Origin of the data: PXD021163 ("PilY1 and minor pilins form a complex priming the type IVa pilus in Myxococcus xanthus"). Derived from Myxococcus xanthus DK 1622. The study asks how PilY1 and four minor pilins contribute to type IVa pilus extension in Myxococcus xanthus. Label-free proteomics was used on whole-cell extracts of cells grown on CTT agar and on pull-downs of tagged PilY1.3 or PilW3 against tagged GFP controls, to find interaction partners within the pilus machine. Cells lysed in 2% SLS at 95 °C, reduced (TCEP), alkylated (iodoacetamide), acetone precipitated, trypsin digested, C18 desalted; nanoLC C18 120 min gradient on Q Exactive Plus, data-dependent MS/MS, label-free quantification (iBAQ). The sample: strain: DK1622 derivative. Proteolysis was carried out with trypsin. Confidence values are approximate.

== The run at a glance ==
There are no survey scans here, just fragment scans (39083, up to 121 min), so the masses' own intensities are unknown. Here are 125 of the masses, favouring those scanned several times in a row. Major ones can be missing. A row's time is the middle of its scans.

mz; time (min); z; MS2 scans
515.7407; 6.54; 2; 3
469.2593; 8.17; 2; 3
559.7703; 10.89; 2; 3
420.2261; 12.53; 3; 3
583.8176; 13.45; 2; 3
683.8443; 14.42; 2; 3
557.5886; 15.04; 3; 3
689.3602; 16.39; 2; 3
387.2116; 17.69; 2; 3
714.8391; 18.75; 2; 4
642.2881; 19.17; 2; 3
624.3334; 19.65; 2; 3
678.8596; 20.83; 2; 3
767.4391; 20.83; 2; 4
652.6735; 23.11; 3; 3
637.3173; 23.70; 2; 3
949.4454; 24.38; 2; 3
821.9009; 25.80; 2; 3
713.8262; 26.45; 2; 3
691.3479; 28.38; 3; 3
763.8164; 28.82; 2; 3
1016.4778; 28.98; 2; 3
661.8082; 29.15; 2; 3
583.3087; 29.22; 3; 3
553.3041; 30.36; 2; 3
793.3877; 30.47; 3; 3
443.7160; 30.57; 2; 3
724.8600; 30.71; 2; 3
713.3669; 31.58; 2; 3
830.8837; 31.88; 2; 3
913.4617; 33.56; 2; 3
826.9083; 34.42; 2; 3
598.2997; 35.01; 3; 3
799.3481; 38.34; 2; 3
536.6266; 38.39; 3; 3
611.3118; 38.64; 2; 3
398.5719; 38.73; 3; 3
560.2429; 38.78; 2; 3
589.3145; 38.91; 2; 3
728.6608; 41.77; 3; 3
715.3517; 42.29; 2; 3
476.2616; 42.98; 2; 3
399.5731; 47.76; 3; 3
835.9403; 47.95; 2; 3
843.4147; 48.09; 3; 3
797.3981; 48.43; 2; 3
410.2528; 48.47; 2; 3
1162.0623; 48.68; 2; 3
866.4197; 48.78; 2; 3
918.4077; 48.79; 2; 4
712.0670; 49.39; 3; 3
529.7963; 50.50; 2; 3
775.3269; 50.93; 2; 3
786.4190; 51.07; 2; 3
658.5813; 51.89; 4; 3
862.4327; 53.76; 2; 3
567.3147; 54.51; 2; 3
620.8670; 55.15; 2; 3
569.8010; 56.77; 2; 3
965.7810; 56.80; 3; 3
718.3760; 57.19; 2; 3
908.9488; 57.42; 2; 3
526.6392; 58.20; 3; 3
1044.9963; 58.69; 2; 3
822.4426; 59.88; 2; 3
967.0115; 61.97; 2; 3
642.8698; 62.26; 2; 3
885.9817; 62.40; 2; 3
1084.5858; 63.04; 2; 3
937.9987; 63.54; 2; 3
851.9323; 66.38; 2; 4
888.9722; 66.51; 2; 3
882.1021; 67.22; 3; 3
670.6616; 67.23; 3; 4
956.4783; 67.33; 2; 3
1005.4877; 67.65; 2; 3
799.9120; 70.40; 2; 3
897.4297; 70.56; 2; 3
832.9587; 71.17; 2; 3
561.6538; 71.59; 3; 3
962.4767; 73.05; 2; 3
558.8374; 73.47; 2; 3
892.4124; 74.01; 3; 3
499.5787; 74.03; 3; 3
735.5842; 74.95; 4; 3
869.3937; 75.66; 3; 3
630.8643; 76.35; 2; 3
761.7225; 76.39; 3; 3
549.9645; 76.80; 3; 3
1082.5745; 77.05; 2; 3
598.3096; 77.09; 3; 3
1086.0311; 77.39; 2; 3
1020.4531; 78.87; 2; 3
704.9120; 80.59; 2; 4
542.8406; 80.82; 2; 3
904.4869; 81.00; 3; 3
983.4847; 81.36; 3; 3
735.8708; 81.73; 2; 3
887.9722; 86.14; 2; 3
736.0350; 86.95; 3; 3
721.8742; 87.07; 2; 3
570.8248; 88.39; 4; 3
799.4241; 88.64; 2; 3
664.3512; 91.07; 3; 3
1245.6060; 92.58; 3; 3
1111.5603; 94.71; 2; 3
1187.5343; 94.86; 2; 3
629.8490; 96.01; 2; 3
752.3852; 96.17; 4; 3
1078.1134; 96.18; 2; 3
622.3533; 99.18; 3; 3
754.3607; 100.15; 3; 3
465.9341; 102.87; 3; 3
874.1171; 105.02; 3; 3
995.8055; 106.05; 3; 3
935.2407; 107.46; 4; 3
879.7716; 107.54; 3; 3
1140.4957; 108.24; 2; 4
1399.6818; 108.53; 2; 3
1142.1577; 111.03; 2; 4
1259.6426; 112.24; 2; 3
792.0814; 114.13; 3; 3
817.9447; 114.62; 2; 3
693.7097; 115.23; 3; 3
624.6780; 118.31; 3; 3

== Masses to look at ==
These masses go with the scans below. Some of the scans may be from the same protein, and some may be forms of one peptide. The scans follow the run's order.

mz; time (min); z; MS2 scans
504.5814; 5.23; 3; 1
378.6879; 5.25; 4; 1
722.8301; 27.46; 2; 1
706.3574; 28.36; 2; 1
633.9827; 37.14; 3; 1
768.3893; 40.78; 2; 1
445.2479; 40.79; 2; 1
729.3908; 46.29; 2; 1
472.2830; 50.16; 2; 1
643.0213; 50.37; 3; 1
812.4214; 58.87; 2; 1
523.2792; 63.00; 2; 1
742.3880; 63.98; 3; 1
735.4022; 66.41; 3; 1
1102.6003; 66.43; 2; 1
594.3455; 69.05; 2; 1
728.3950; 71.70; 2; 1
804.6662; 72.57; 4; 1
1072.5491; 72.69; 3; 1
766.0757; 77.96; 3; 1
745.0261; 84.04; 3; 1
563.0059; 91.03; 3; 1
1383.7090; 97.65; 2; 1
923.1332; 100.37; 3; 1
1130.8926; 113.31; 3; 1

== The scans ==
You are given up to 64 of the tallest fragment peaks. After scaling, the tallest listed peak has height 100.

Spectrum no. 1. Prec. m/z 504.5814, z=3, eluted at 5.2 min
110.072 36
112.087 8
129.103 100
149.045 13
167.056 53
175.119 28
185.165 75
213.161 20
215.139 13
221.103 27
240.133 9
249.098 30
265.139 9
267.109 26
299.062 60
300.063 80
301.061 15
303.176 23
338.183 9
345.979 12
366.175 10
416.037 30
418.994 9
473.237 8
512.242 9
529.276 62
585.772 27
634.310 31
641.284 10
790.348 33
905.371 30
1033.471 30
Fragment assignments: 175.119 is y1 | 303.176 is y2 | 529.276 is y4 | 265.139 is y4^2 | 790.348 is y6 | 905.371 is y7 | 1033.471 is y8 | 585.772 is y9^2 | 213.161 is b2 | 240.133 is b4^2 | 512.242 is y4-NH3 | 641.284 is y10-H2O^2 | 185.165 is a2 | 249.098 is EH-H2O internal | 267.109 is EH internal | 366.175 is VEH internal | 110.072 is imm(H) | 112.087 is imm(R-NH3)
Ranking:
1) IVEHKDC(cam)TPEQR | 99%

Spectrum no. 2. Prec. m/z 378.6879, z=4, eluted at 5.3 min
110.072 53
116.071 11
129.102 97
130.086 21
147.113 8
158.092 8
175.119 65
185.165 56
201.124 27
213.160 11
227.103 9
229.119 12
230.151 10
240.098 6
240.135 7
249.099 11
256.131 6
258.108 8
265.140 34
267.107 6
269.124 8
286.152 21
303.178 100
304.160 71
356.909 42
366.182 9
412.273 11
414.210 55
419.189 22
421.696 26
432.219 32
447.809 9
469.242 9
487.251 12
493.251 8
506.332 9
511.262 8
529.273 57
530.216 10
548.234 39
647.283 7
Same neutral mass as scan 1, at another charge and at about the same time. Shared peaks include that scan's b2, b4^2, y1, y2, y4 and y4^2.
Fragment assignments: 175.119 is y1 | 303.178 is y2 | 432.219 is y3 | 529.273 is y4 | 265.140 is y4^2 | 213.160 is b2 | 240.135 is b4^2 | 158.092 is y1-NH3 | 286.152 is y2-NH3 | 414.210 is y3-H2O | 511.262 is y4-H2O | 185.165 is a2 | 201.124 is VE-CO internal | 227.103 is PE internal | 229.119 is VE internal | 240.098 is EQ-H2O internal | 249.099 is EH-H2O internal | 258.108 is EQ internal | 267.107 is EH internal | 110.072 is imm(H)
Ranking:
1) IVEHKDC(cam)TPEQR | 99%

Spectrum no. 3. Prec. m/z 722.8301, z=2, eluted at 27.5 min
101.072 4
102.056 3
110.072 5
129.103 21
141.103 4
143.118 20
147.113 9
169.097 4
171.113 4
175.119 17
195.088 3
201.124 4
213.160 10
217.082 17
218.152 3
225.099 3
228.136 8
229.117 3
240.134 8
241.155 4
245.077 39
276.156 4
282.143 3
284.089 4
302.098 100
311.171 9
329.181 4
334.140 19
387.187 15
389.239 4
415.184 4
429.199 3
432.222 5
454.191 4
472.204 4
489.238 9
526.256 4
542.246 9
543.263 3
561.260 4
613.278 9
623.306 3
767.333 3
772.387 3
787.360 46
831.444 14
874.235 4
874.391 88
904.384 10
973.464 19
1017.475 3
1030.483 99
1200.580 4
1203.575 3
Fragment assignments: 175.119 is y1 | 432.222 is y3 | 561.260 is y4 | 787.360 is y6 | 874.391 is y7 | 973.464 is y8 | 1030.483 is y9 | 1200.580 is y11 | 245.077 is b2 | 302.098 is b3 | 415.184 is b4 | 472.204 is b5 | 284.089 is b3-H2O | 454.191 is b5-H2O | 217.082 is a2 | 387.187 is a4 | 143.118 is GI-CO internal | 171.113 is GI internal | 228.136 is GIG internal | 101.072 is imm(Q) | 102.056 is imm(E)
Ranking:
1) DEGIGVSPEEQER | 99%

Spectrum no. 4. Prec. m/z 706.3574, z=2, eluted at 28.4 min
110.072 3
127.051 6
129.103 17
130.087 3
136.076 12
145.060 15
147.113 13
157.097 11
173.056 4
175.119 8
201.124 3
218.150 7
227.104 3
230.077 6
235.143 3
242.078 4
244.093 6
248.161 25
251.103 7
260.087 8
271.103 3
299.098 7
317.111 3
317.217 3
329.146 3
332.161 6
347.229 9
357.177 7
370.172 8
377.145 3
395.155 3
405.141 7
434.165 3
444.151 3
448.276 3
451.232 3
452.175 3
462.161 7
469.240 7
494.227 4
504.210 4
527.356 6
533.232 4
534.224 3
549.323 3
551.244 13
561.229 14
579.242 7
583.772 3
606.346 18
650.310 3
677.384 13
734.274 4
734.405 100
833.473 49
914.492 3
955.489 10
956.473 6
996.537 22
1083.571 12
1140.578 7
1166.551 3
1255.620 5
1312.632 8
Fragment assignments: 147.113 is y1 | 248.161 is y2 | 347.229 is y3 | 448.276 is y4 | 549.323 is y5 | 606.346 is y6 | 677.384 is y7 | 734.405 is y8 | 833.473 is y9 | 996.537 is y10 | 1083.571 is y11 | 1255.620 is y13 | 1312.632 is y14 | 157.097 is b2 | 329.146 is b4 | 579.242 is b6 | 130.087 is y1-NH3 | 561.229 is b6-H2O | 129.103 is a2 | 551.244 is a6 | 127.051 is GS-H2O internal | 145.060 is GS internal | 173.056 is GD internal | 201.124 is TV internal | 230.077 is GDG internal | 242.078 is DGS-H2O internal | 251.103 is SY internal | 260.087 is DGS internal | 317.111 is GDGS internal | 136.076 is imm(Y)
Ranking:
1) VGDGSYVGAGTTVTK | 99%

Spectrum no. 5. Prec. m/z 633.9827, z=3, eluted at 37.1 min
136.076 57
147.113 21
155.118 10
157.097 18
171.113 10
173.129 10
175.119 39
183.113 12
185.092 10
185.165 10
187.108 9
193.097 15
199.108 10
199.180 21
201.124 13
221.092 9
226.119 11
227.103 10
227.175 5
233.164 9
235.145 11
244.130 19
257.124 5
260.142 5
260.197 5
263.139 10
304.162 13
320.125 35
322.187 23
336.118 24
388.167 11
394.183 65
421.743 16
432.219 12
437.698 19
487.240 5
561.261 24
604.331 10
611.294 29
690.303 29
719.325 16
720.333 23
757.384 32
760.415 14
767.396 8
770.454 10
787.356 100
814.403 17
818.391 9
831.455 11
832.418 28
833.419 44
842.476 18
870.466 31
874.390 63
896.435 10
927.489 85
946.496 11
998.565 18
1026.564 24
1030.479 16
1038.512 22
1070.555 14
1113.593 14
Relative to scan 3, this peptide measures about 455.28 Da heavier. Recurring here: scan 3's y1, y3, y4, y6, y7 and y9. Moved by the same mass: scan 3's b3 to 757.384 (b7 here), b4 to 870.466 (b8 here), b5 to 927.489 (b9 here).
Fragment assignments: 175.119 is y1 | 304.162 is y2 | 432.219 is y3 | 561.261 is y4 | 690.303 is y5 | 787.356 is y6 | 394.183 is y6^2 | 874.390 is y7 | 437.698 is y7^2 | 487.240 is y8^2 | 1030.479 is y9 | 201.124 is b2 | 757.384 is b7 | 870.466 is b8 | 927.489 is b9 | 1026.564 is b10 | 1113.593 is b11 | 183.113 is b2-H2O | 173.129 is a2 | 842.476 is a8 | 998.565 is a10 | 157.097 is GV internal | 171.113 is GI internal | 185.092 is SP internal | 187.108 is SV internal | 199.108 is PE-CO internal | 226.119 is GVS-H2O internal | 227.103 is PE internal | 244.130 is GVS internal
Ranking:
1) LSVRDEGIGVSPEEQER | 99%

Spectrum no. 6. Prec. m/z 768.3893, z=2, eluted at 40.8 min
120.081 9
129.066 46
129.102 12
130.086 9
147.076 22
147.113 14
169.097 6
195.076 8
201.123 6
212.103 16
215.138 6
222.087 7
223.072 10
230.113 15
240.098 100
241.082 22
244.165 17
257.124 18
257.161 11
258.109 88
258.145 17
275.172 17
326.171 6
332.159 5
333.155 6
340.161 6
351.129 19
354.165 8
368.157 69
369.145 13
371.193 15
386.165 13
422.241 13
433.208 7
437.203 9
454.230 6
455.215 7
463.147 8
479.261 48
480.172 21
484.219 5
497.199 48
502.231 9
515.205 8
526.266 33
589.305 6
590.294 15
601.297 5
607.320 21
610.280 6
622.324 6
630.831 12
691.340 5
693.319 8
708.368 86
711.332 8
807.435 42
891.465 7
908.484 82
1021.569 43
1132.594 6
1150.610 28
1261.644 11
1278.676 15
Fragment assignments: 147.113 is y1 | 275.172 is y2 | 422.241 is y3 | 479.261 is y4 | 607.320 is y5 | 708.368 is y6 | 807.435 is y7 | 908.484 is y8 | 1021.569 is y9 | 1150.610 is y10 | 1278.676 is y11 | 258.109 is b2 | 386.165 is b3 | 515.205 is b4 | 129.102 is y1-H2O | 130.086 is y1-NH3 | 257.161 is y2-H2O | 258.145 is y2-NH3 | 590.294 is y5-NH3 | 691.340 is y6-NH3 | 891.465 is y8-NH3 | 1132.594 is y10-H2O | 1261.644 is y11-NH3 | 630.831 is y11-H2O^2 | 240.098 is b2-H2O | 241.082 is b2-NH3 | 368.157 is b3-H2O | 369.145 is b3-NH3 | 497.199 is b4-H2O | 610.280 is b5-H2O | 711.332 is b6-H2O | 230.113 is a2 | 201.123 is TV internal | 215.138 is LT internal | 257.124 is QQ internal | 333.155 is QGF internal | 371.193 is QEL internal | 120.081 is imm(F)
Ranking:
1) EQQELTVTQGFQK | 99%

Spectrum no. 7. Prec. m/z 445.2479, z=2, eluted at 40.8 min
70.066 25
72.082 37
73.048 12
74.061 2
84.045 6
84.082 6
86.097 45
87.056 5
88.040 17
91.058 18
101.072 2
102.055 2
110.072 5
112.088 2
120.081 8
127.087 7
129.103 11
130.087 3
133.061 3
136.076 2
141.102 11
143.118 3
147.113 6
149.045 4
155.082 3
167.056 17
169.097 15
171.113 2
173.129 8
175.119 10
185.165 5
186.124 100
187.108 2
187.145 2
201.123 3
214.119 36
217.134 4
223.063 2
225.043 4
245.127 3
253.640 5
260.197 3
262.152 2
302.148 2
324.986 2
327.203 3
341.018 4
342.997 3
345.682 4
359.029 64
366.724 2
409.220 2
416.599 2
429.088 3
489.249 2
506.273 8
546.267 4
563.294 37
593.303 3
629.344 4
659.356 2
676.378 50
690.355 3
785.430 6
Fragment assignments: 175.119 is y1 | 262.152 is y2 | 409.220 is y3 | 506.273 is y4 | 253.640 is y4^2 | 563.294 is y5 | 676.378 is y6 | 214.119 is b2 | 327.203 is b3 | 245.127 is y2-NH3 | 489.249 is y4-NH3 | 546.267 is y5-NH3 | 659.356 is y6-NH3 | 87.056 is a1 | 186.124 is a2 | 127.087 is GP-CO internal | 143.118 is IG-CO internal | 155.082 is GP internal | 171.113 is IG internal | 302.148 is GPF internal | 70.066 is imm(P) | 72.082 is imm(V) | 86.097 is imm(L/I) | 112.088 is imm(R-NH3) | 120.081 is imm(F)
Ranking:
1) NVIGPFSR | 99%

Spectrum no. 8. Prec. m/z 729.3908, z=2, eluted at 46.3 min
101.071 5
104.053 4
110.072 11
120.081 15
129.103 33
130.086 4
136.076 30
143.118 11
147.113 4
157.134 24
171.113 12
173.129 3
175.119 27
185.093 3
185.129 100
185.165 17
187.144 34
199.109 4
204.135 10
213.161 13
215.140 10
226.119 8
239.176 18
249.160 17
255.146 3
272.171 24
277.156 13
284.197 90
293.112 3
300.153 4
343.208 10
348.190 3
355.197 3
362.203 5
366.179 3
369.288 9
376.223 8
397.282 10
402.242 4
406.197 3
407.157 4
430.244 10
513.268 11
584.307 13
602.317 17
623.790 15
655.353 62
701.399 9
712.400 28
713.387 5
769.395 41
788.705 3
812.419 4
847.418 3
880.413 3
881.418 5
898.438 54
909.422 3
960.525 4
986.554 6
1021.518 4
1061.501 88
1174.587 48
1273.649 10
Fragment assignments: 175.119 is y1 | 272.171 is y2 | 343.208 is y3 | 430.244 is y4 | 655.353 is y6 | 769.395 is y7 | 898.438 is y8 | 1061.501 is y9 | 1174.587 is y10 | 1273.649 is y11 | 185.129 is b2 | 284.197 is b3 | 397.282 is b4 | 255.146 is y2-NH3 | 881.418 is y8-NH3 | 157.134 is a2 | 369.288 is a4 | 143.118 is AV-CO internal | 171.113 is AV internal | 185.165 is VL-CO internal | 213.161 is VL internal | 226.119 is PQ internal | 249.160 is LY-CO internal | 277.156 is LY internal | 293.112 is YE internal | 376.223 is VLY internal | 406.197 is LYE internal | 407.157 is YEN internal | 101.071 is imm(Q) | 136.076 is imm(Y)
Ranking:
1) LAVLYENPQSAPR | 99%

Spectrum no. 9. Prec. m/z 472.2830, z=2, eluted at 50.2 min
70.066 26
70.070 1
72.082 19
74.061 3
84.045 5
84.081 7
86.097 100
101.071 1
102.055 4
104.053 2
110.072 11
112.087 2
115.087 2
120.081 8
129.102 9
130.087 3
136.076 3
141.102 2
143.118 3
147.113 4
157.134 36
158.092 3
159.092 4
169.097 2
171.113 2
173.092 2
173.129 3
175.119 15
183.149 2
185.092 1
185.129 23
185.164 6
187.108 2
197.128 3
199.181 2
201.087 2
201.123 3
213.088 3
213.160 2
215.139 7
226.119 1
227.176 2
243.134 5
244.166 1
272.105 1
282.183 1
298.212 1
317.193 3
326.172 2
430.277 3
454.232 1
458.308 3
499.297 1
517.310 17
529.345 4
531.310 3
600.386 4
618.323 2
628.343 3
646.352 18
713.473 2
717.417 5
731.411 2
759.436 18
Fragment assignments: 175.119 is y1 | 317.193 is y3 | 430.277 is y4 | 517.310 is y5 | 646.352 is y6 | 759.436 is y7 | 185.129 is b2 | 298.212 is b3 | 158.092 is y1-NH3 | 499.297 is y5-H2O | 628.343 is y6-H2O | 157.134 is a2 | 173.129 is SL-CO internal | 199.181 is LL-CO internal | 201.123 is SL internal | 215.139 is LE-CO internal | 227.176 is LL internal | 243.134 is LE internal | 84.045 is imm(E-H2O) | 86.097 is imm(L/I) | 102.055 is imm(E) | 112.087 is imm(R-NH3)
Ranking:
1) ALLESLAAR | 99%

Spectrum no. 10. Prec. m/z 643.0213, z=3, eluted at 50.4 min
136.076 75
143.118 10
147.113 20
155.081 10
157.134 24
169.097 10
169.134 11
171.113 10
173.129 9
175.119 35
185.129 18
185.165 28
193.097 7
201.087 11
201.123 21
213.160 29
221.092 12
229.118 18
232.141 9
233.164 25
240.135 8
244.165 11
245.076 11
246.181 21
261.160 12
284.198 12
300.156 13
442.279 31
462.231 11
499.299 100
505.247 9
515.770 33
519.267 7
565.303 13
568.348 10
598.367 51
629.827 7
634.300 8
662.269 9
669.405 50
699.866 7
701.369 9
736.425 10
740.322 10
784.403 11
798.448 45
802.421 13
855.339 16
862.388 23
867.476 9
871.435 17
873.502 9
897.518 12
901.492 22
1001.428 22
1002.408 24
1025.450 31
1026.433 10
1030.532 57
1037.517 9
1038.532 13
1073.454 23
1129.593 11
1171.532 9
Fragment assignments: 175.119 is y1 | 442.279 is y4 | 499.299 is y5 | 598.367 is y6 | 669.405 is y7 | 798.448 is y8 | 897.518 is y9 | 221.092 is b2 | 505.247 is b5 | 701.369 is b7 | 802.421 is b8 | 901.492 is b9 | 1030.532 is b10 | 515.770 is b10^2 | 1129.593 is b11 | 565.303 is b11^2 | 629.827 is b12^2 | 784.403 is b8-H2O | 193.097 is a2 | 143.118 is AV-CO internal | 155.081 is GP internal | 171.113 is AV internal | 173.129 is VT-CO internal | 201.087 is EA internal | 201.123 is VT internal | 229.118 is VE internal | 300.156 is VEA internal | 136.076 is imm(Y)
Ranking:
1) YGAGRPVTVEVEAVGPVAR | 99%

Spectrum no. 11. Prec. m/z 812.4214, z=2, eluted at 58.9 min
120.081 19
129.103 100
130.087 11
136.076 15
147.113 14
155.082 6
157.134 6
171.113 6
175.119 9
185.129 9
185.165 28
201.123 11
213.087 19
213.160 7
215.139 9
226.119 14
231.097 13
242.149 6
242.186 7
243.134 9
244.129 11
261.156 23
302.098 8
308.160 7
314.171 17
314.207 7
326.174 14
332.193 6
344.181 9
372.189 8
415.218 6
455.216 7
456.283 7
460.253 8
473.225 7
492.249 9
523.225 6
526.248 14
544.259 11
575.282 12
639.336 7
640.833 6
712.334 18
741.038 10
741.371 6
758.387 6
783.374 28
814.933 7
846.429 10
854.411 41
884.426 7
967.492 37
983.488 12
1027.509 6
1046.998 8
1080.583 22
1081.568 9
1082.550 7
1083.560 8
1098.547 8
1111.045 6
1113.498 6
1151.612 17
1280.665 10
Fragment assignments: 147.113 is y1 | 261.156 is y3 | 332.193 is y4 | 460.253 is y5 | 575.282 is y6 | 712.334 is y7 | 783.374 is y8 | 854.411 is y9 | 967.492 is y10 | 1080.583 is y11 | 1151.612 is y12 | 1280.665 is y13 | 640.833 is y13^2 | 231.097 is b2 | 344.181 is b3 | 473.225 is b4 | 544.259 is b5 | 129.103 is y1-H2O | 130.087 is y1-NH3 | 244.129 is y3-NH3 | 213.087 is b2-H2O | 326.174 is b3-H2O | 455.216 is b4-H2O | 526.248 is b5-H2O | 639.336 is b6-H2O | 157.134 is AL-CO internal | 185.129 is AL internal | 215.139 is TL internal | 243.134 is LE internal | 314.171 is LEA internal | 415.218 is TLEA internal
Ranking:
1) ETLEALLAAHDQAGGK | 99%

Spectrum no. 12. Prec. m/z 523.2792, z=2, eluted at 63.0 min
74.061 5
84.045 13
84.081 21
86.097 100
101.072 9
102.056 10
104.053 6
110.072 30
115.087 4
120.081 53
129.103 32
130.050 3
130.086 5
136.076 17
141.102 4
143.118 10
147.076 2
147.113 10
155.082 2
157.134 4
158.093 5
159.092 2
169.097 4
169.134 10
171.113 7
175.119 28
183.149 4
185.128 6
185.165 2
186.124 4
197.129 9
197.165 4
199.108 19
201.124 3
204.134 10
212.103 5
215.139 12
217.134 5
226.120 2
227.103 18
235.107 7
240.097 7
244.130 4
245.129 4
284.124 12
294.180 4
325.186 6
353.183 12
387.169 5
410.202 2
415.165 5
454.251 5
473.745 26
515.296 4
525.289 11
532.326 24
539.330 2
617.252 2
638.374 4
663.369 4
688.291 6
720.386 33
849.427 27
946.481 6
Fragment assignments: 175.119 is y1 | 532.326 is y4 | 663.369 is y5 | 720.386 is y6 | 849.427 is y7 | 946.481 is y8 | 473.745 is y8^2 | 197.129 is b2 | 158.093 is y1-NH3 | 515.296 is y4-NH3 | 169.134 is a2 | 199.108 is PE-CO internal | 217.134 is PF-CO internal | 227.103 is PE internal | 245.129 is PF internal | 284.124 is PEG internal | 415.165 is PEGM internal | 84.045 is imm(E-H2O) | 86.097 is imm(L/I) | 102.056 is imm(E) | 104.053 is imm(M) | 120.081 is imm(F)
Ranking:
1) VPEGMPFLR | 99%

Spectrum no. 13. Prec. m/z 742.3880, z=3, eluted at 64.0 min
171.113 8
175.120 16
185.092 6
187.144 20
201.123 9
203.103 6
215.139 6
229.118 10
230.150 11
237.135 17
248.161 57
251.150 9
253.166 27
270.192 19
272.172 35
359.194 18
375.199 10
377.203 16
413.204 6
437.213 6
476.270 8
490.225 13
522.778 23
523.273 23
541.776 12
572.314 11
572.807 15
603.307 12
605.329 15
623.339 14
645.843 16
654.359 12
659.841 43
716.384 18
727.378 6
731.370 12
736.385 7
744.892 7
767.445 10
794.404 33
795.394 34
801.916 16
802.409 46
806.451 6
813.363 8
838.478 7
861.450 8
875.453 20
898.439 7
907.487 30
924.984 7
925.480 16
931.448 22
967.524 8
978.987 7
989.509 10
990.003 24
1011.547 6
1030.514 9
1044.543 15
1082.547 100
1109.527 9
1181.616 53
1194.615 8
Fragment assignments: 248.161 is y2 | 377.203 is y3 | 476.270 is y4 | 623.339 is y5 | 794.404 is y7 | 907.487 is y8 | 1044.543 is y9 | 522.778 is y9^2 | 572.314 is y10^2 | 270.192 is b2 | 654.359 is b6 | 767.445 is b7 | 838.478 is b8 | 967.524 is b9 | 1082.547 is b10 | 541.776 is b10^2 | 1181.616 is b11 | 659.841 is b12^2 | 716.384 is b13^2 | 744.892 is b14^2 | 801.916 is b15^2 | 875.453 is b16^2 | 924.984 is b17^2 | 989.509 is b18^2 | 230.150 is y2-H2O | 359.194 is y3-H2O | 605.329 is y5-H2O | 253.166 is b2-NH3 | 175.120 is b3-H2O^2 | 736.385 is parent-H2O^3 | 171.113 is LG internal | 201.123 is VE-CO internal | 229.118 is VE internal | 237.135 is VH internal | 251.150 is HL internal | 990.003 is b18^2 iso1
Ranking:
1) LRPGTELAEDVHLGNFVETK | 99%

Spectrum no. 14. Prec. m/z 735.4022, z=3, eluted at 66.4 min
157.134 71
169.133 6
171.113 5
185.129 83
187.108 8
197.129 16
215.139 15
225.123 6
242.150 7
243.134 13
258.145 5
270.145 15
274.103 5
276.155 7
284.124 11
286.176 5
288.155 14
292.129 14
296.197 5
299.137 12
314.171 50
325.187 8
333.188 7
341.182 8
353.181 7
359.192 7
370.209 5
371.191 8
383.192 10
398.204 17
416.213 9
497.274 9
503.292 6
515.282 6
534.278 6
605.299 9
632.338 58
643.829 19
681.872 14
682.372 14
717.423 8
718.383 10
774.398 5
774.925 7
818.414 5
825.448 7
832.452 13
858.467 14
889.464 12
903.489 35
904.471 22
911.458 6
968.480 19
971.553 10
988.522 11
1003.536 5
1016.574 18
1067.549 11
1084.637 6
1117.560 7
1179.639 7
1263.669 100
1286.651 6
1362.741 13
Fragment assignments: 276.155 is y2 | 288.155 is y5^2 | 774.398 is y7 | 911.458 is y8 | 968.480 is y9 | 1067.549 is y10 | 534.278 is y10^2 | 1263.669 is y12 | 632.338 is y12^2 | 1362.741 is y13 | 681.872 is y13^2 | 774.925 is y15^2 | 825.448 is y16^2 | 185.129 is b2 | 314.171 is b3 | 258.145 is y2-H2O | 157.134 is a2 | 286.176 is a3 | 169.133 is VP-CO internal | 171.113 is LG internal | 187.108 is SV internal | 197.129 is VP internal | 215.139 is LE-CO internal | 225.123 is LE-H2O internal | 242.150 is LGA internal | 243.134 is LE internal | 296.197 is VVP internal | 359.192 is ATSV internal | 371.191 is ELGA internal | 682.372 is y13^2 iso1
Ranking:
1) ALELGATSVVPVVGHQAEAVEK | 99%
Likely also present: GTDILLGGNAEVLAK, 2+, precursor 735.91. Ions: 274.103 is b3 | 858.467 is y9 | 971.553 is y10 | 1084.637 is y11

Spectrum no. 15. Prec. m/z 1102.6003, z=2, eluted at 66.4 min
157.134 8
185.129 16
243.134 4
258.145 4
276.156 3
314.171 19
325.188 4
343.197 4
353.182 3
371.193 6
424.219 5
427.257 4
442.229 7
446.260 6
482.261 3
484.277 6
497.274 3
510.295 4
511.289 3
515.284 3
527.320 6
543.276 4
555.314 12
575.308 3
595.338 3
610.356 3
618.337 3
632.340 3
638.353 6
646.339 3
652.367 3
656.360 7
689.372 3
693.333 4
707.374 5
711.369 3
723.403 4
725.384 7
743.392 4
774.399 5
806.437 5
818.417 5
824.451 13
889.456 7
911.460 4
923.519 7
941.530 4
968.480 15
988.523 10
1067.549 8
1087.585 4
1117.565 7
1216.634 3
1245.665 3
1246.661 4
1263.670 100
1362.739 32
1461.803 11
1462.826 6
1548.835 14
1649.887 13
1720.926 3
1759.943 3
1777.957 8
The same neutral mass as scan 14, at another charge and at about the same time. Recurring here: scan 14's y2, y7, y8, y9, y10, y12, y12^2 and y13.
Fragment assignments: 276.156 is y2 | 446.260 is y4 | 575.308 is y5 | 646.339 is y6 | 774.399 is y7 | 911.460 is y8 | 968.480 is y9 | 1067.549 is y10 | 1263.670 is y12 | 632.340 is y12^2 | 1362.739 is y13 | 1461.803 is y14 | 1548.835 is y15 | 1649.887 is y16 | 1720.926 is y17 | 1777.957 is y18 | 185.129 is b2 | 314.171 is b3 | 427.257 is b4 | 484.277 is b5 | 555.314 is b6 | 656.360 is b7 | 743.392 is b8 | 941.530 is b10 | 258.145 is y2-H2O | 1245.665 is y12-H2O | 1759.943 is y18-H2O | 638.353 is b7-H2O | 725.384 is b8-H2O | 824.451 is b9-H2O | 923.519 is b10-H2O | 157.134 is a2 | 527.320 is a6 | 243.134 is LE internal | 343.197 is LGAT internal | 371.193 is ELGA internal | 618.337 is PVVGHQ internal | 1246.661 is y12-H2O iso1
Ranking:
1) ALELGATSVVPVVGHQAEAVEK | 99%

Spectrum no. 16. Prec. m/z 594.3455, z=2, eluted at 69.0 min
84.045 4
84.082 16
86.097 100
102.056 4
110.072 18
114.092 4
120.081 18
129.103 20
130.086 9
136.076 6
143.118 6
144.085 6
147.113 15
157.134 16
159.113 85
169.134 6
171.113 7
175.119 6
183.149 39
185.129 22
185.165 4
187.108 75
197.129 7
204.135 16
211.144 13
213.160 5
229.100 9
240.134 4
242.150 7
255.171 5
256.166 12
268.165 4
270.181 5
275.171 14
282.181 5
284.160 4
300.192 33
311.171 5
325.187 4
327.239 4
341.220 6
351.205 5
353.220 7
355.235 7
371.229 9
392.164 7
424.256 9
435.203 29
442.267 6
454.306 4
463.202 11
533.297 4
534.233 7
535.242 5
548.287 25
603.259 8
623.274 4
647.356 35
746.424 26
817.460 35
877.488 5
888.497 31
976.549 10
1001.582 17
Fragment assignments: 147.113 is y1 | 204.135 is y2 | 275.171 is y3 | 435.203 is y4 | 548.287 is y5 | 647.356 is y6 | 746.424 is y7 | 817.460 is y8 | 888.497 is y9 | 1001.582 is y10 | 187.108 is b2 | 300.192 is b3 | 371.229 is b4 | 442.267 is b5 | 129.103 is y1-H2O | 130.086 is y1-NH3 | 282.181 is b3-H2O | 353.220 is b4-H2O | 424.256 is b5-H2O | 159.113 is a2 | 143.118 is AV-CO internal | 157.134 is LA-CO internal | 171.113 is AV internal | 185.129 is LA internal | 185.165 is VL-CO internal | 213.160 is VL internal | 242.150 is AAV internal | 256.166 is LAA internal | 270.181 is AVV internal | 341.220 is AAVV internal | 355.235 is VLAA internal | 84.082 is imm(K-NH3) | 86.097 is imm(L/I)
Ranking:
1) SVLAAVVLC(cam)AGK | 99%

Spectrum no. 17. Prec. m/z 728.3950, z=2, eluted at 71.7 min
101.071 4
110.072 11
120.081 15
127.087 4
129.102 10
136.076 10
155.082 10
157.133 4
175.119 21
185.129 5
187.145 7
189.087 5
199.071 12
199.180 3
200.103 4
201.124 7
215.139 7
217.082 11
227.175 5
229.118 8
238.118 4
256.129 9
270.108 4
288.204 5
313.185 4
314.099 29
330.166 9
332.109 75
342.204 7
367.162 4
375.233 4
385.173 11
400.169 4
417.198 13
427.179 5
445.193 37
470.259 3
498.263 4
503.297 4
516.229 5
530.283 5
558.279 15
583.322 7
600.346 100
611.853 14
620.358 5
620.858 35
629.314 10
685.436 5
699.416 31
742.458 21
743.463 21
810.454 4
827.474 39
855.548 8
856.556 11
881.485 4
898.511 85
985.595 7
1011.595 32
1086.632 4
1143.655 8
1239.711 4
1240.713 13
Fragment assignments: 175.119 is y1 | 288.204 is y2 | 375.233 is y3 | 503.297 is y5 | 600.346 is y6 | 699.416 is y7 | 827.474 is y8 | 898.511 is y9 | 1011.595 is y10 | 1239.711 is y12 | 620.358 is y12^2 | 217.082 is b2 | 332.109 is b3 | 445.193 is b4 | 558.279 is b5 | 629.314 is b6 | 583.322 is y6-NH3 | 810.454 is y8-NH3 | 881.485 is y9-NH3 | 199.071 is b2-H2O | 314.099 is b3-H2O | 427.179 is b4-H2O | 189.087 is a2 | 417.198 is a4 | 530.283 is a5 | 127.087 is PG-CO internal | 155.082 is PG internal | 157.133 is LA-CO internal | 185.129 is LA internal | 199.180 is LL-CO internal | 200.103 is AQ internal | 201.124 is SL internal | 227.175 is LL internal | 229.118 is DL internal | 313.185 is LAQ internal | 330.166 is TDL internal | 342.204 is DLL internal | 101.071 is imm(Q)
Ranking:
1) DTDLLAQVPGASLR | 99%

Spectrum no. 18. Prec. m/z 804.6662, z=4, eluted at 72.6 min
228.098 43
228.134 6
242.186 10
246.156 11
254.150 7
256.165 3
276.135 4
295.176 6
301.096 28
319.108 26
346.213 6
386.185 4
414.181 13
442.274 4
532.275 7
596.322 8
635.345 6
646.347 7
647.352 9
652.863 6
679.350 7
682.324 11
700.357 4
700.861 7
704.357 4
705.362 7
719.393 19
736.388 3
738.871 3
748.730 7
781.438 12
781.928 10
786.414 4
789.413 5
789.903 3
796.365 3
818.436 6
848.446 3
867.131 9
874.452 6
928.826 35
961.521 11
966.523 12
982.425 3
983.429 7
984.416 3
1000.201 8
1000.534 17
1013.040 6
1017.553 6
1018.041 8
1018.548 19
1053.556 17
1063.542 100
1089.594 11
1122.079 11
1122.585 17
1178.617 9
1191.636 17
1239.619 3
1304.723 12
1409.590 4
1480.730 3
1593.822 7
Fragment assignments: 246.156 is y2 | 1063.542 is y9 | 532.275 is y9^2 | 1191.636 is y10 | 596.322 is y10^2 | 1304.723 is y11 | 652.863 is y11^2 | 781.438 is y14^2 | 1018.041 is y19^2 | 1053.556 is y20^2 | 1122.079 is y21^2 | 1178.617 is y22^2 | 867.131 is y25^3 | 928.826 is y27^3 | 966.523 is y28^3 | 1000.201 is y29^3 | 319.108 is b3 | 301.096 is b3-H2O | 414.181 is b4-H2O | 242.186 is IK internal | 1000.534 is y29^3 iso1 | 1122.585 is y21^2 iso1
Ranking:
1) GC(cam)TIGQGSVLHASTVADGTVIKPYSVLEEAR | 90%

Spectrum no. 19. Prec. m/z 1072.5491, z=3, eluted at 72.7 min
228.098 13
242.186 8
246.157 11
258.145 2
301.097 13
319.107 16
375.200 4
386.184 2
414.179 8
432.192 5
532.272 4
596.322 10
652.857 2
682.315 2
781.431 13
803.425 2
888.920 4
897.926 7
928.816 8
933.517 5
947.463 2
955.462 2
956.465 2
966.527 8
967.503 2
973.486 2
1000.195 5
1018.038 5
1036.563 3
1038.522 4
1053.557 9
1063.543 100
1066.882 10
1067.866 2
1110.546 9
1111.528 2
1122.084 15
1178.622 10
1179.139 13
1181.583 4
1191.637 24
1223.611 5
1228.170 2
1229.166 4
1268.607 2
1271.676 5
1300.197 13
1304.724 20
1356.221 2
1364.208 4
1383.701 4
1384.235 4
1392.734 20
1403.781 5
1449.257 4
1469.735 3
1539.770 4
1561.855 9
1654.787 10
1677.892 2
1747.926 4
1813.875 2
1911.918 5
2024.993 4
The same neutral mass as scan 18, at another charge and at about the same time. The peaks in common include that scan's y11, y11^2, y14^2, y19^2, y20^2, y21^2, y22^2 and y29^3.
Fragment assignments: 246.157 is y2 | 375.200 is y3 | 803.425 is y7 | 1063.543 is y9 | 532.272 is y9^2 | 1191.637 is y10 | 596.322 is y10^2 | 1304.724 is y11 | 652.857 is y11^2 | 1403.781 is y12 | 1561.855 is y14 | 781.431 is y14^2 | 1747.926 is y16 | 1018.038 is y19^2 | 1053.557 is y20^2 | 1122.084 is y21^2 | 1178.622 is y22^2 | 1228.170 is y23^2 | 1271.676 is y24^2 | 1300.197 is y25^2 | 1364.208 is y26^2 | 1392.734 is y27^2 | 1449.257 is y28^2 | 1000.195 is y29^3 | 319.107 is b3 | 432.192 is b4 | 973.486 is b10 | 1110.546 is b11 | 1181.583 is b12 | 1268.607 is b13 | 1539.770 is b16 | 1654.787 is b17 | 1911.918 is b20 | 956.465 is b20^2 | 2024.993 is b21 | 1384.235 is y27-NH3^2 | 301.097 is b3-H2O | 414.179 is b4-H2O | 955.462 is b10-H2O | 897.926 is b19-H2O^2 | 947.463 is b20-H2O^2 | 1066.882 is parent-NH3^3 | 242.186 is IK internal | 258.145 is GTV internal
Ranking:
1) GC(cam)TIGQGSVLHASTVADGTVIKPYSVLEEAR | 99%

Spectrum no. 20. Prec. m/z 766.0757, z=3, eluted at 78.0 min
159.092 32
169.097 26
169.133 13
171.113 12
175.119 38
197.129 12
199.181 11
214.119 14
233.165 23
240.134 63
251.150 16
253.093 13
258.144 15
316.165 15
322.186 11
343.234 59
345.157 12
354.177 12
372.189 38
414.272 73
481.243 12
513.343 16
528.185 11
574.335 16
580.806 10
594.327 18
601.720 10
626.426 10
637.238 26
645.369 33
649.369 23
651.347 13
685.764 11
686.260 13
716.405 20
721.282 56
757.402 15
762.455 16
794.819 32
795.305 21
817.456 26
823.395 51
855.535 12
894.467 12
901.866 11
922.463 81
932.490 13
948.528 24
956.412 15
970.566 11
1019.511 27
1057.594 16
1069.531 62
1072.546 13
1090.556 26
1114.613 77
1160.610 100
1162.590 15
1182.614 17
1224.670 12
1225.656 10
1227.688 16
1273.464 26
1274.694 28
Fragment assignments: 343.234 is y3 | 414.272 is y4 | 513.343 is y5 | 626.426 is y6 | 855.535 is y8 | 970.566 is y9 | 1057.594 is y10 | 1114.613 is y11 | 1227.688 is y12 | 251.150 is b2 | 481.243 is b4 | 594.327 is b5 | 651.347 is b6 | 823.395 is b8 | 922.463 is b9 | 1069.531 is b10 | 1182.614 is b11 | 894.467 is a9 | 240.134 is IGS-H2O internal | 258.144 is IGS internal
Ranking:
1) HLTELGDGVFIGSDTQLVAPVK | 99%

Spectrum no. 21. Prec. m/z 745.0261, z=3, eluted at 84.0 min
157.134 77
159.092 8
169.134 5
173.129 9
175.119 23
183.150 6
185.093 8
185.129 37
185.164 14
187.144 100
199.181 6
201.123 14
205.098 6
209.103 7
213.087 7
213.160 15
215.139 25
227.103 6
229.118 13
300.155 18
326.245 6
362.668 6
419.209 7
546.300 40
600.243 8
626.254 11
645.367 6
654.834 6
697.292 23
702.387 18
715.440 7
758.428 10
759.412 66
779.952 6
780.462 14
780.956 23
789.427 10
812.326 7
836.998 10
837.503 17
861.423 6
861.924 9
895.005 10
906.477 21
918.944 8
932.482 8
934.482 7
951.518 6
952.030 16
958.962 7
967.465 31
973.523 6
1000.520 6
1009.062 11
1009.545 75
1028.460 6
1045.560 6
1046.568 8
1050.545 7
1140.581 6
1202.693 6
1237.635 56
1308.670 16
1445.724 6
Fragment assignments: 175.119 is y1 | 546.300 is y5 | 645.367 is y6 | 702.387 is y7 | 759.412 is y8 | 906.477 is y9 | 1140.581 is y11 | 1237.635 is y12 | 1308.670 is y13 | 654.834 is y13^2 | 1445.724 is y14 | 861.423 is y16^2 | 918.944 is y17^2 | 967.465 is y18^2 | 185.129 is b2 | 300.155 is b3 | 157.134 is a2 | 173.129 is LS-CO internal | 185.093 is PS internal | 201.123 is LS internal | 205.098 is FG internal | 209.103 is HA internal | 213.087 is DP internal | 229.118 is ID internal | 626.254 is PN(deam)FEH internal | 697.292 is PN(deam)FEHA internal | 861.924 is y16^2 iso1
Ranking:
1) AIDPN(deam)FEHAPSFFGGVGNLSR | 95%

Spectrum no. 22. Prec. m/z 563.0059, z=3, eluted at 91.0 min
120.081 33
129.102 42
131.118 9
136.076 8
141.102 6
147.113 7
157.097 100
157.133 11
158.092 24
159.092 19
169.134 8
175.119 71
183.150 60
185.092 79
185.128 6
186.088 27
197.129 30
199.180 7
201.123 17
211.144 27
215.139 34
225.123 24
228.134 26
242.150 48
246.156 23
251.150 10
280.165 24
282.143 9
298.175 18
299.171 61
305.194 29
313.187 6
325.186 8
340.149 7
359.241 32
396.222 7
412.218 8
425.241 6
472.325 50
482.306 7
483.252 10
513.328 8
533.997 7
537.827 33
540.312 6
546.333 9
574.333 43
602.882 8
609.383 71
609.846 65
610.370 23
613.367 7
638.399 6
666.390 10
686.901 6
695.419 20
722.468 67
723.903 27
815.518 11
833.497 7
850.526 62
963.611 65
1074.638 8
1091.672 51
Fragment assignments: 175.119 is y1 | 246.156 is y2 | 359.241 is y3 | 472.325 is y4 | 609.383 is y5 | 305.194 is y5^2 | 722.468 is y6 | 850.526 is y7 | 963.611 is y8 | 482.306 is y8^2 | 1091.672 is y9 | 546.333 is y9^2 | 602.882 is y10^2 | 638.399 is y11^2 | 695.419 is y12^2 | 533.997 is y14^3 | 185.092 is b2 | 298.175 is b3 | 412.218 is b4 | 483.252 is b5 | 158.092 is y1-NH3 | 833.497 is y7-NH3 | 1074.638 is y9-NH3 | 537.827 is y9-NH3^2 | 686.901 is y12-NH3^2 | 280.165 is b3-H2O | 157.097 is a2 | 157.133 is AL-CO internal | 183.150 is PL-CO internal | 185.128 is AL internal | 186.088 is NA internal | 211.144 is PL internal | 228.134 is LN internal | 242.150 is LQ internal | 251.150 is IH internal | 299.171 is LNA internal | 313.187 is ALQ internal | 325.186 is PLN internal | 396.222 is PLNA internal
Ranking:
1) SPLNALQLQIHLLAR | 99%

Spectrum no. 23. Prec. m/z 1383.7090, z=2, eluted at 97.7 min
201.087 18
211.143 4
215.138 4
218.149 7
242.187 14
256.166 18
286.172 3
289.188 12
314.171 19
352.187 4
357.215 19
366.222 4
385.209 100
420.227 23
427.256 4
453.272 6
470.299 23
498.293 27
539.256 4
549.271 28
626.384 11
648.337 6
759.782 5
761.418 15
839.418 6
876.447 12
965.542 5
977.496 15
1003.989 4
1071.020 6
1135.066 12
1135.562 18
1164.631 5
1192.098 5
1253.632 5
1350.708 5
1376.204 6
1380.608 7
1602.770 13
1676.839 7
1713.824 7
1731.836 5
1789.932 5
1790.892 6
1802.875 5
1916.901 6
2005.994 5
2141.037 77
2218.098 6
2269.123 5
Fragment assignments: 218.149 is y2 | 289.188 is y3 | 420.227 is y4 | 549.271 is y5 | 648.337 is y6 | 761.418 is y7 | 876.447 is y8 | 977.496 is y9 | 1253.632 is y11 | 1602.770 is y14 | 2141.037 is y19 | 1071.020 is y19^2 | 2269.123 is y20 | 1135.066 is y20^2 | 256.166 is b3 | 385.209 is b4 | 498.293 is b5 | 626.384 is b6 | 965.542 is b9 | 1164.631 is b11 | 1350.708 is b13 | 1676.839 is b15 | 1789.932 is b16 | 2005.994 is b18 | 2218.098 is b20 | 1713.824 is y15-NH3 | 357.215 is a4 | 470.299 is a5 | 201.087 is AE internal | 215.138 is LT internal | 242.187 is IK internal | 314.171 is LAE internal | 427.256 is LAEI internal | 539.256 is PQNAQ internal | 1135.562 is y20^2 iso1
Ranking:
1) ALAEIKPQNAQGEYYLTDLVEMAAK | 99%

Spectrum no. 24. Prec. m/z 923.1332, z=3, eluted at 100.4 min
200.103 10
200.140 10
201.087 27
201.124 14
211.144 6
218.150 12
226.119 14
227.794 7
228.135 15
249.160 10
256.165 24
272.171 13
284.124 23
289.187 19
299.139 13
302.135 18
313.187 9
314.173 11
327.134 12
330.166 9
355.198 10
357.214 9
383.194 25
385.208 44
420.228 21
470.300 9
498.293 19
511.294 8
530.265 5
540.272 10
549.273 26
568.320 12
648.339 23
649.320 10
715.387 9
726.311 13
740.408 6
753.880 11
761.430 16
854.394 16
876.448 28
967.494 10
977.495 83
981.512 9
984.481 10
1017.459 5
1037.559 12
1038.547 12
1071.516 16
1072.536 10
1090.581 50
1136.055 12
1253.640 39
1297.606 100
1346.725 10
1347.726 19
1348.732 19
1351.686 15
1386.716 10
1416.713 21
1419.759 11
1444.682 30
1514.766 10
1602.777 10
Compared with scan 23, the neutral mass is about 0.97 Da heavier. Recurring here: scan 23's y4, y5, y6, y7, y8, y9, y11 and y14. Moved by the same mass, divided by the ion's charge: that scan's b13 to 1351.686, y19^2 to 1071.516.
Fragment assignments: 218.150 is y2 | 289.187 is y3 | 420.228 is y4 | 549.273 is y5 | 648.339 is y6 | 761.430 is y7 | 876.448 is y8 | 977.495 is y9 | 1090.581 is y10 | 1253.640 is y11 | 1416.713 is y12 | 1602.777 is y14 | 1071.516 is y19^2 | 256.165 is b3 | 385.208 is b4 | 498.293 is b5 | 1037.559 is b10 | 1351.686 is b13 | 1514.766 is b14 | 200.140 is y2-H2O | 201.124 is y2-NH3 | 357.214 is a4 | 470.300 is a5 | 200.103 is AQ internal | 201.087 is AE internal | 226.119 is PQ internal | 299.139 is YY-CO internal | 314.173 is LAE internal | 327.134 is YY internal | 330.166 is LTD internal
Ranking:
1) ALAEIKPQN(deam)AQGEYYLTDLVEMAAK | 90%
2) ALAEIKPQ(deam)NAQGEYYLTDLVEMAAK | 5%
Same sequence; the site is what is uncertain.

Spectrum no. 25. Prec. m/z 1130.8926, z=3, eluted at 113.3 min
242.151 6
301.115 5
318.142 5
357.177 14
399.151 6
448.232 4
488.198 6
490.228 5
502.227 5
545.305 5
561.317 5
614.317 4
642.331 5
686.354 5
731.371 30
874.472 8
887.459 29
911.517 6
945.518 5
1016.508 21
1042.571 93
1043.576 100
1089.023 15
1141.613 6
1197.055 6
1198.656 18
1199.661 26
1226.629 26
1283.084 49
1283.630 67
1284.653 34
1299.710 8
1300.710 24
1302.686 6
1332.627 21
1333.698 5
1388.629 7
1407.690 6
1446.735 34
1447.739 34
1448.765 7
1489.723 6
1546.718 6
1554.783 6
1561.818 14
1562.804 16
Fragment assignments: 545.305 is y4 | 731.371 is y6 | 887.459 is y8 | 1016.508 is y9 | 1226.629 is y11 | 642.331 is y12^2 | 1446.735 is y13 | 488.198 is b5 | 357.177 is y6-H2O^2 | 399.151 is b4-H2O | 1447.739 is y13 iso1
Ranking:
1) ETDAAFGGLDVLVNNAGQGLYGPLEGVGEEQLR selected as M+2 | 35%
2) ETDAAFGGLDVLVNN(deam)AGQGLYGPLEGVGEEQLR selected as M+1 | 25%
3) ETDAAFGGLDVLVN(deam)NAGQGLYGPLEGVGEEQLR selected as M+1 | 20%
4) ETDAAFGGLDVLVNNAGQ(deam)GLYGPLEGVGEEQLR selected as M+1 | 5%
The 1 Da shift has two readings: isotope or deamidation.

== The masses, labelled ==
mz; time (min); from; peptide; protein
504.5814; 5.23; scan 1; IVEHKDC(cam)TPEQR; glmU
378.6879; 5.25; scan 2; IVEHKDC(cam)TPEQR; glmU
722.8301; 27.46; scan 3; DEGIGVSPEEQER; histidine kinase (Q1CVR8)
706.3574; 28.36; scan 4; VGDGSYVGAGTTVTK; glmU
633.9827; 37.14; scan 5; LSVRDEGIGVSPEEQER; histidine kinase (Q1CVR8)
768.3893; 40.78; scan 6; EQQELTVTQGFQK; yidC
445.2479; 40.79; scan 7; NVIGPFSR; glmU
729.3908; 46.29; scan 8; LAVLYENPQSAPR; histidine kinase (Q1CVR8)
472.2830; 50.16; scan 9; ALLESLAAR; histidine kinase (Q1CVR8)
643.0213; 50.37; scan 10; YGAGRPVTVEVEAVGPVAR; histidine kinase (Q1CVR8)
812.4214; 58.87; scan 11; ETLEALLAAHDQAGGK; glmU
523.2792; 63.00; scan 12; VPEGMPFLR; histidine kinase (Q1CVR8)
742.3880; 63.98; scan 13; LRPGTELAEDVHLGNFVETK; glmU
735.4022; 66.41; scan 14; ALELGATSVVPVVGHQAEAVEK; glmU
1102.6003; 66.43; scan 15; ALELGATSVVPVVGHQAEAVEK; glmU
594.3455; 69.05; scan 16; SVLAAVVLC(cam)AGK; glmU
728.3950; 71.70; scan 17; DTDLLAQVPGASLR; yidC
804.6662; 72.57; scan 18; GC(cam)TIGQGSVLHASTVADGTVIKPYSVLEEAR; glmU
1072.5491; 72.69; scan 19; GC(cam)TIGQGSVLHASTVADGTVIKPYSVLEEAR; glmU
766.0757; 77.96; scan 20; HLTELGDGVFIGSDTQLVAPVK; glmU
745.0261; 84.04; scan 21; AIDPN(deam)FEHAPSFFGGVGNLSR; yidC
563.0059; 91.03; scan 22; SPLNALQLQIHLLAR; histidine kinase (Q1CVR8)
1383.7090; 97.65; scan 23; ALAEIKPQNAQGEYYLTDLVEMAAK; glmU
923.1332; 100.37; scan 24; ALAEIKPQN(deam)AQGEYYLTDLVEMAAK (site uncertain); glmU
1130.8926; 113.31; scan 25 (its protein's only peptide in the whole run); ETDAAFGGLDVLVNNAGQGLYGPLEGVGEEQLR selected as M+2 (uncertain); Oxidoreductase, short-chain dehydrogenase/reductase family (Q1DAW1) (rests on one peptide)

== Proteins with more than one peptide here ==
- Scans 1, 2, 4, 7, 11, 13, 14, 15, 16, 18, 19, 20, 23 and 24: 10 peptides of Bifunctional protein GlmU (glmU, Q1DCI1). These scans cover residues 2-13, 41-62, 115-130, 157-168, 188-212, 292-322, 327-354 and 396-432 of its 466 residues.
- Scans 3, 5, 8, 9, 10, 12 and 22: 7 peptides of histidine kinase (MXAN_7398, Q1CVR8). These scans cover residues 458-470, 701-709, 748-756, 790-804 and 909-944 of its 999 residues.
- Scans 6, 17 and 21: 3 peptides of Membrane protein insertase YidC (yidC, Q1CVG1). These scans cover residues 117-129, 232-252 and 342-355 of its 603 residues.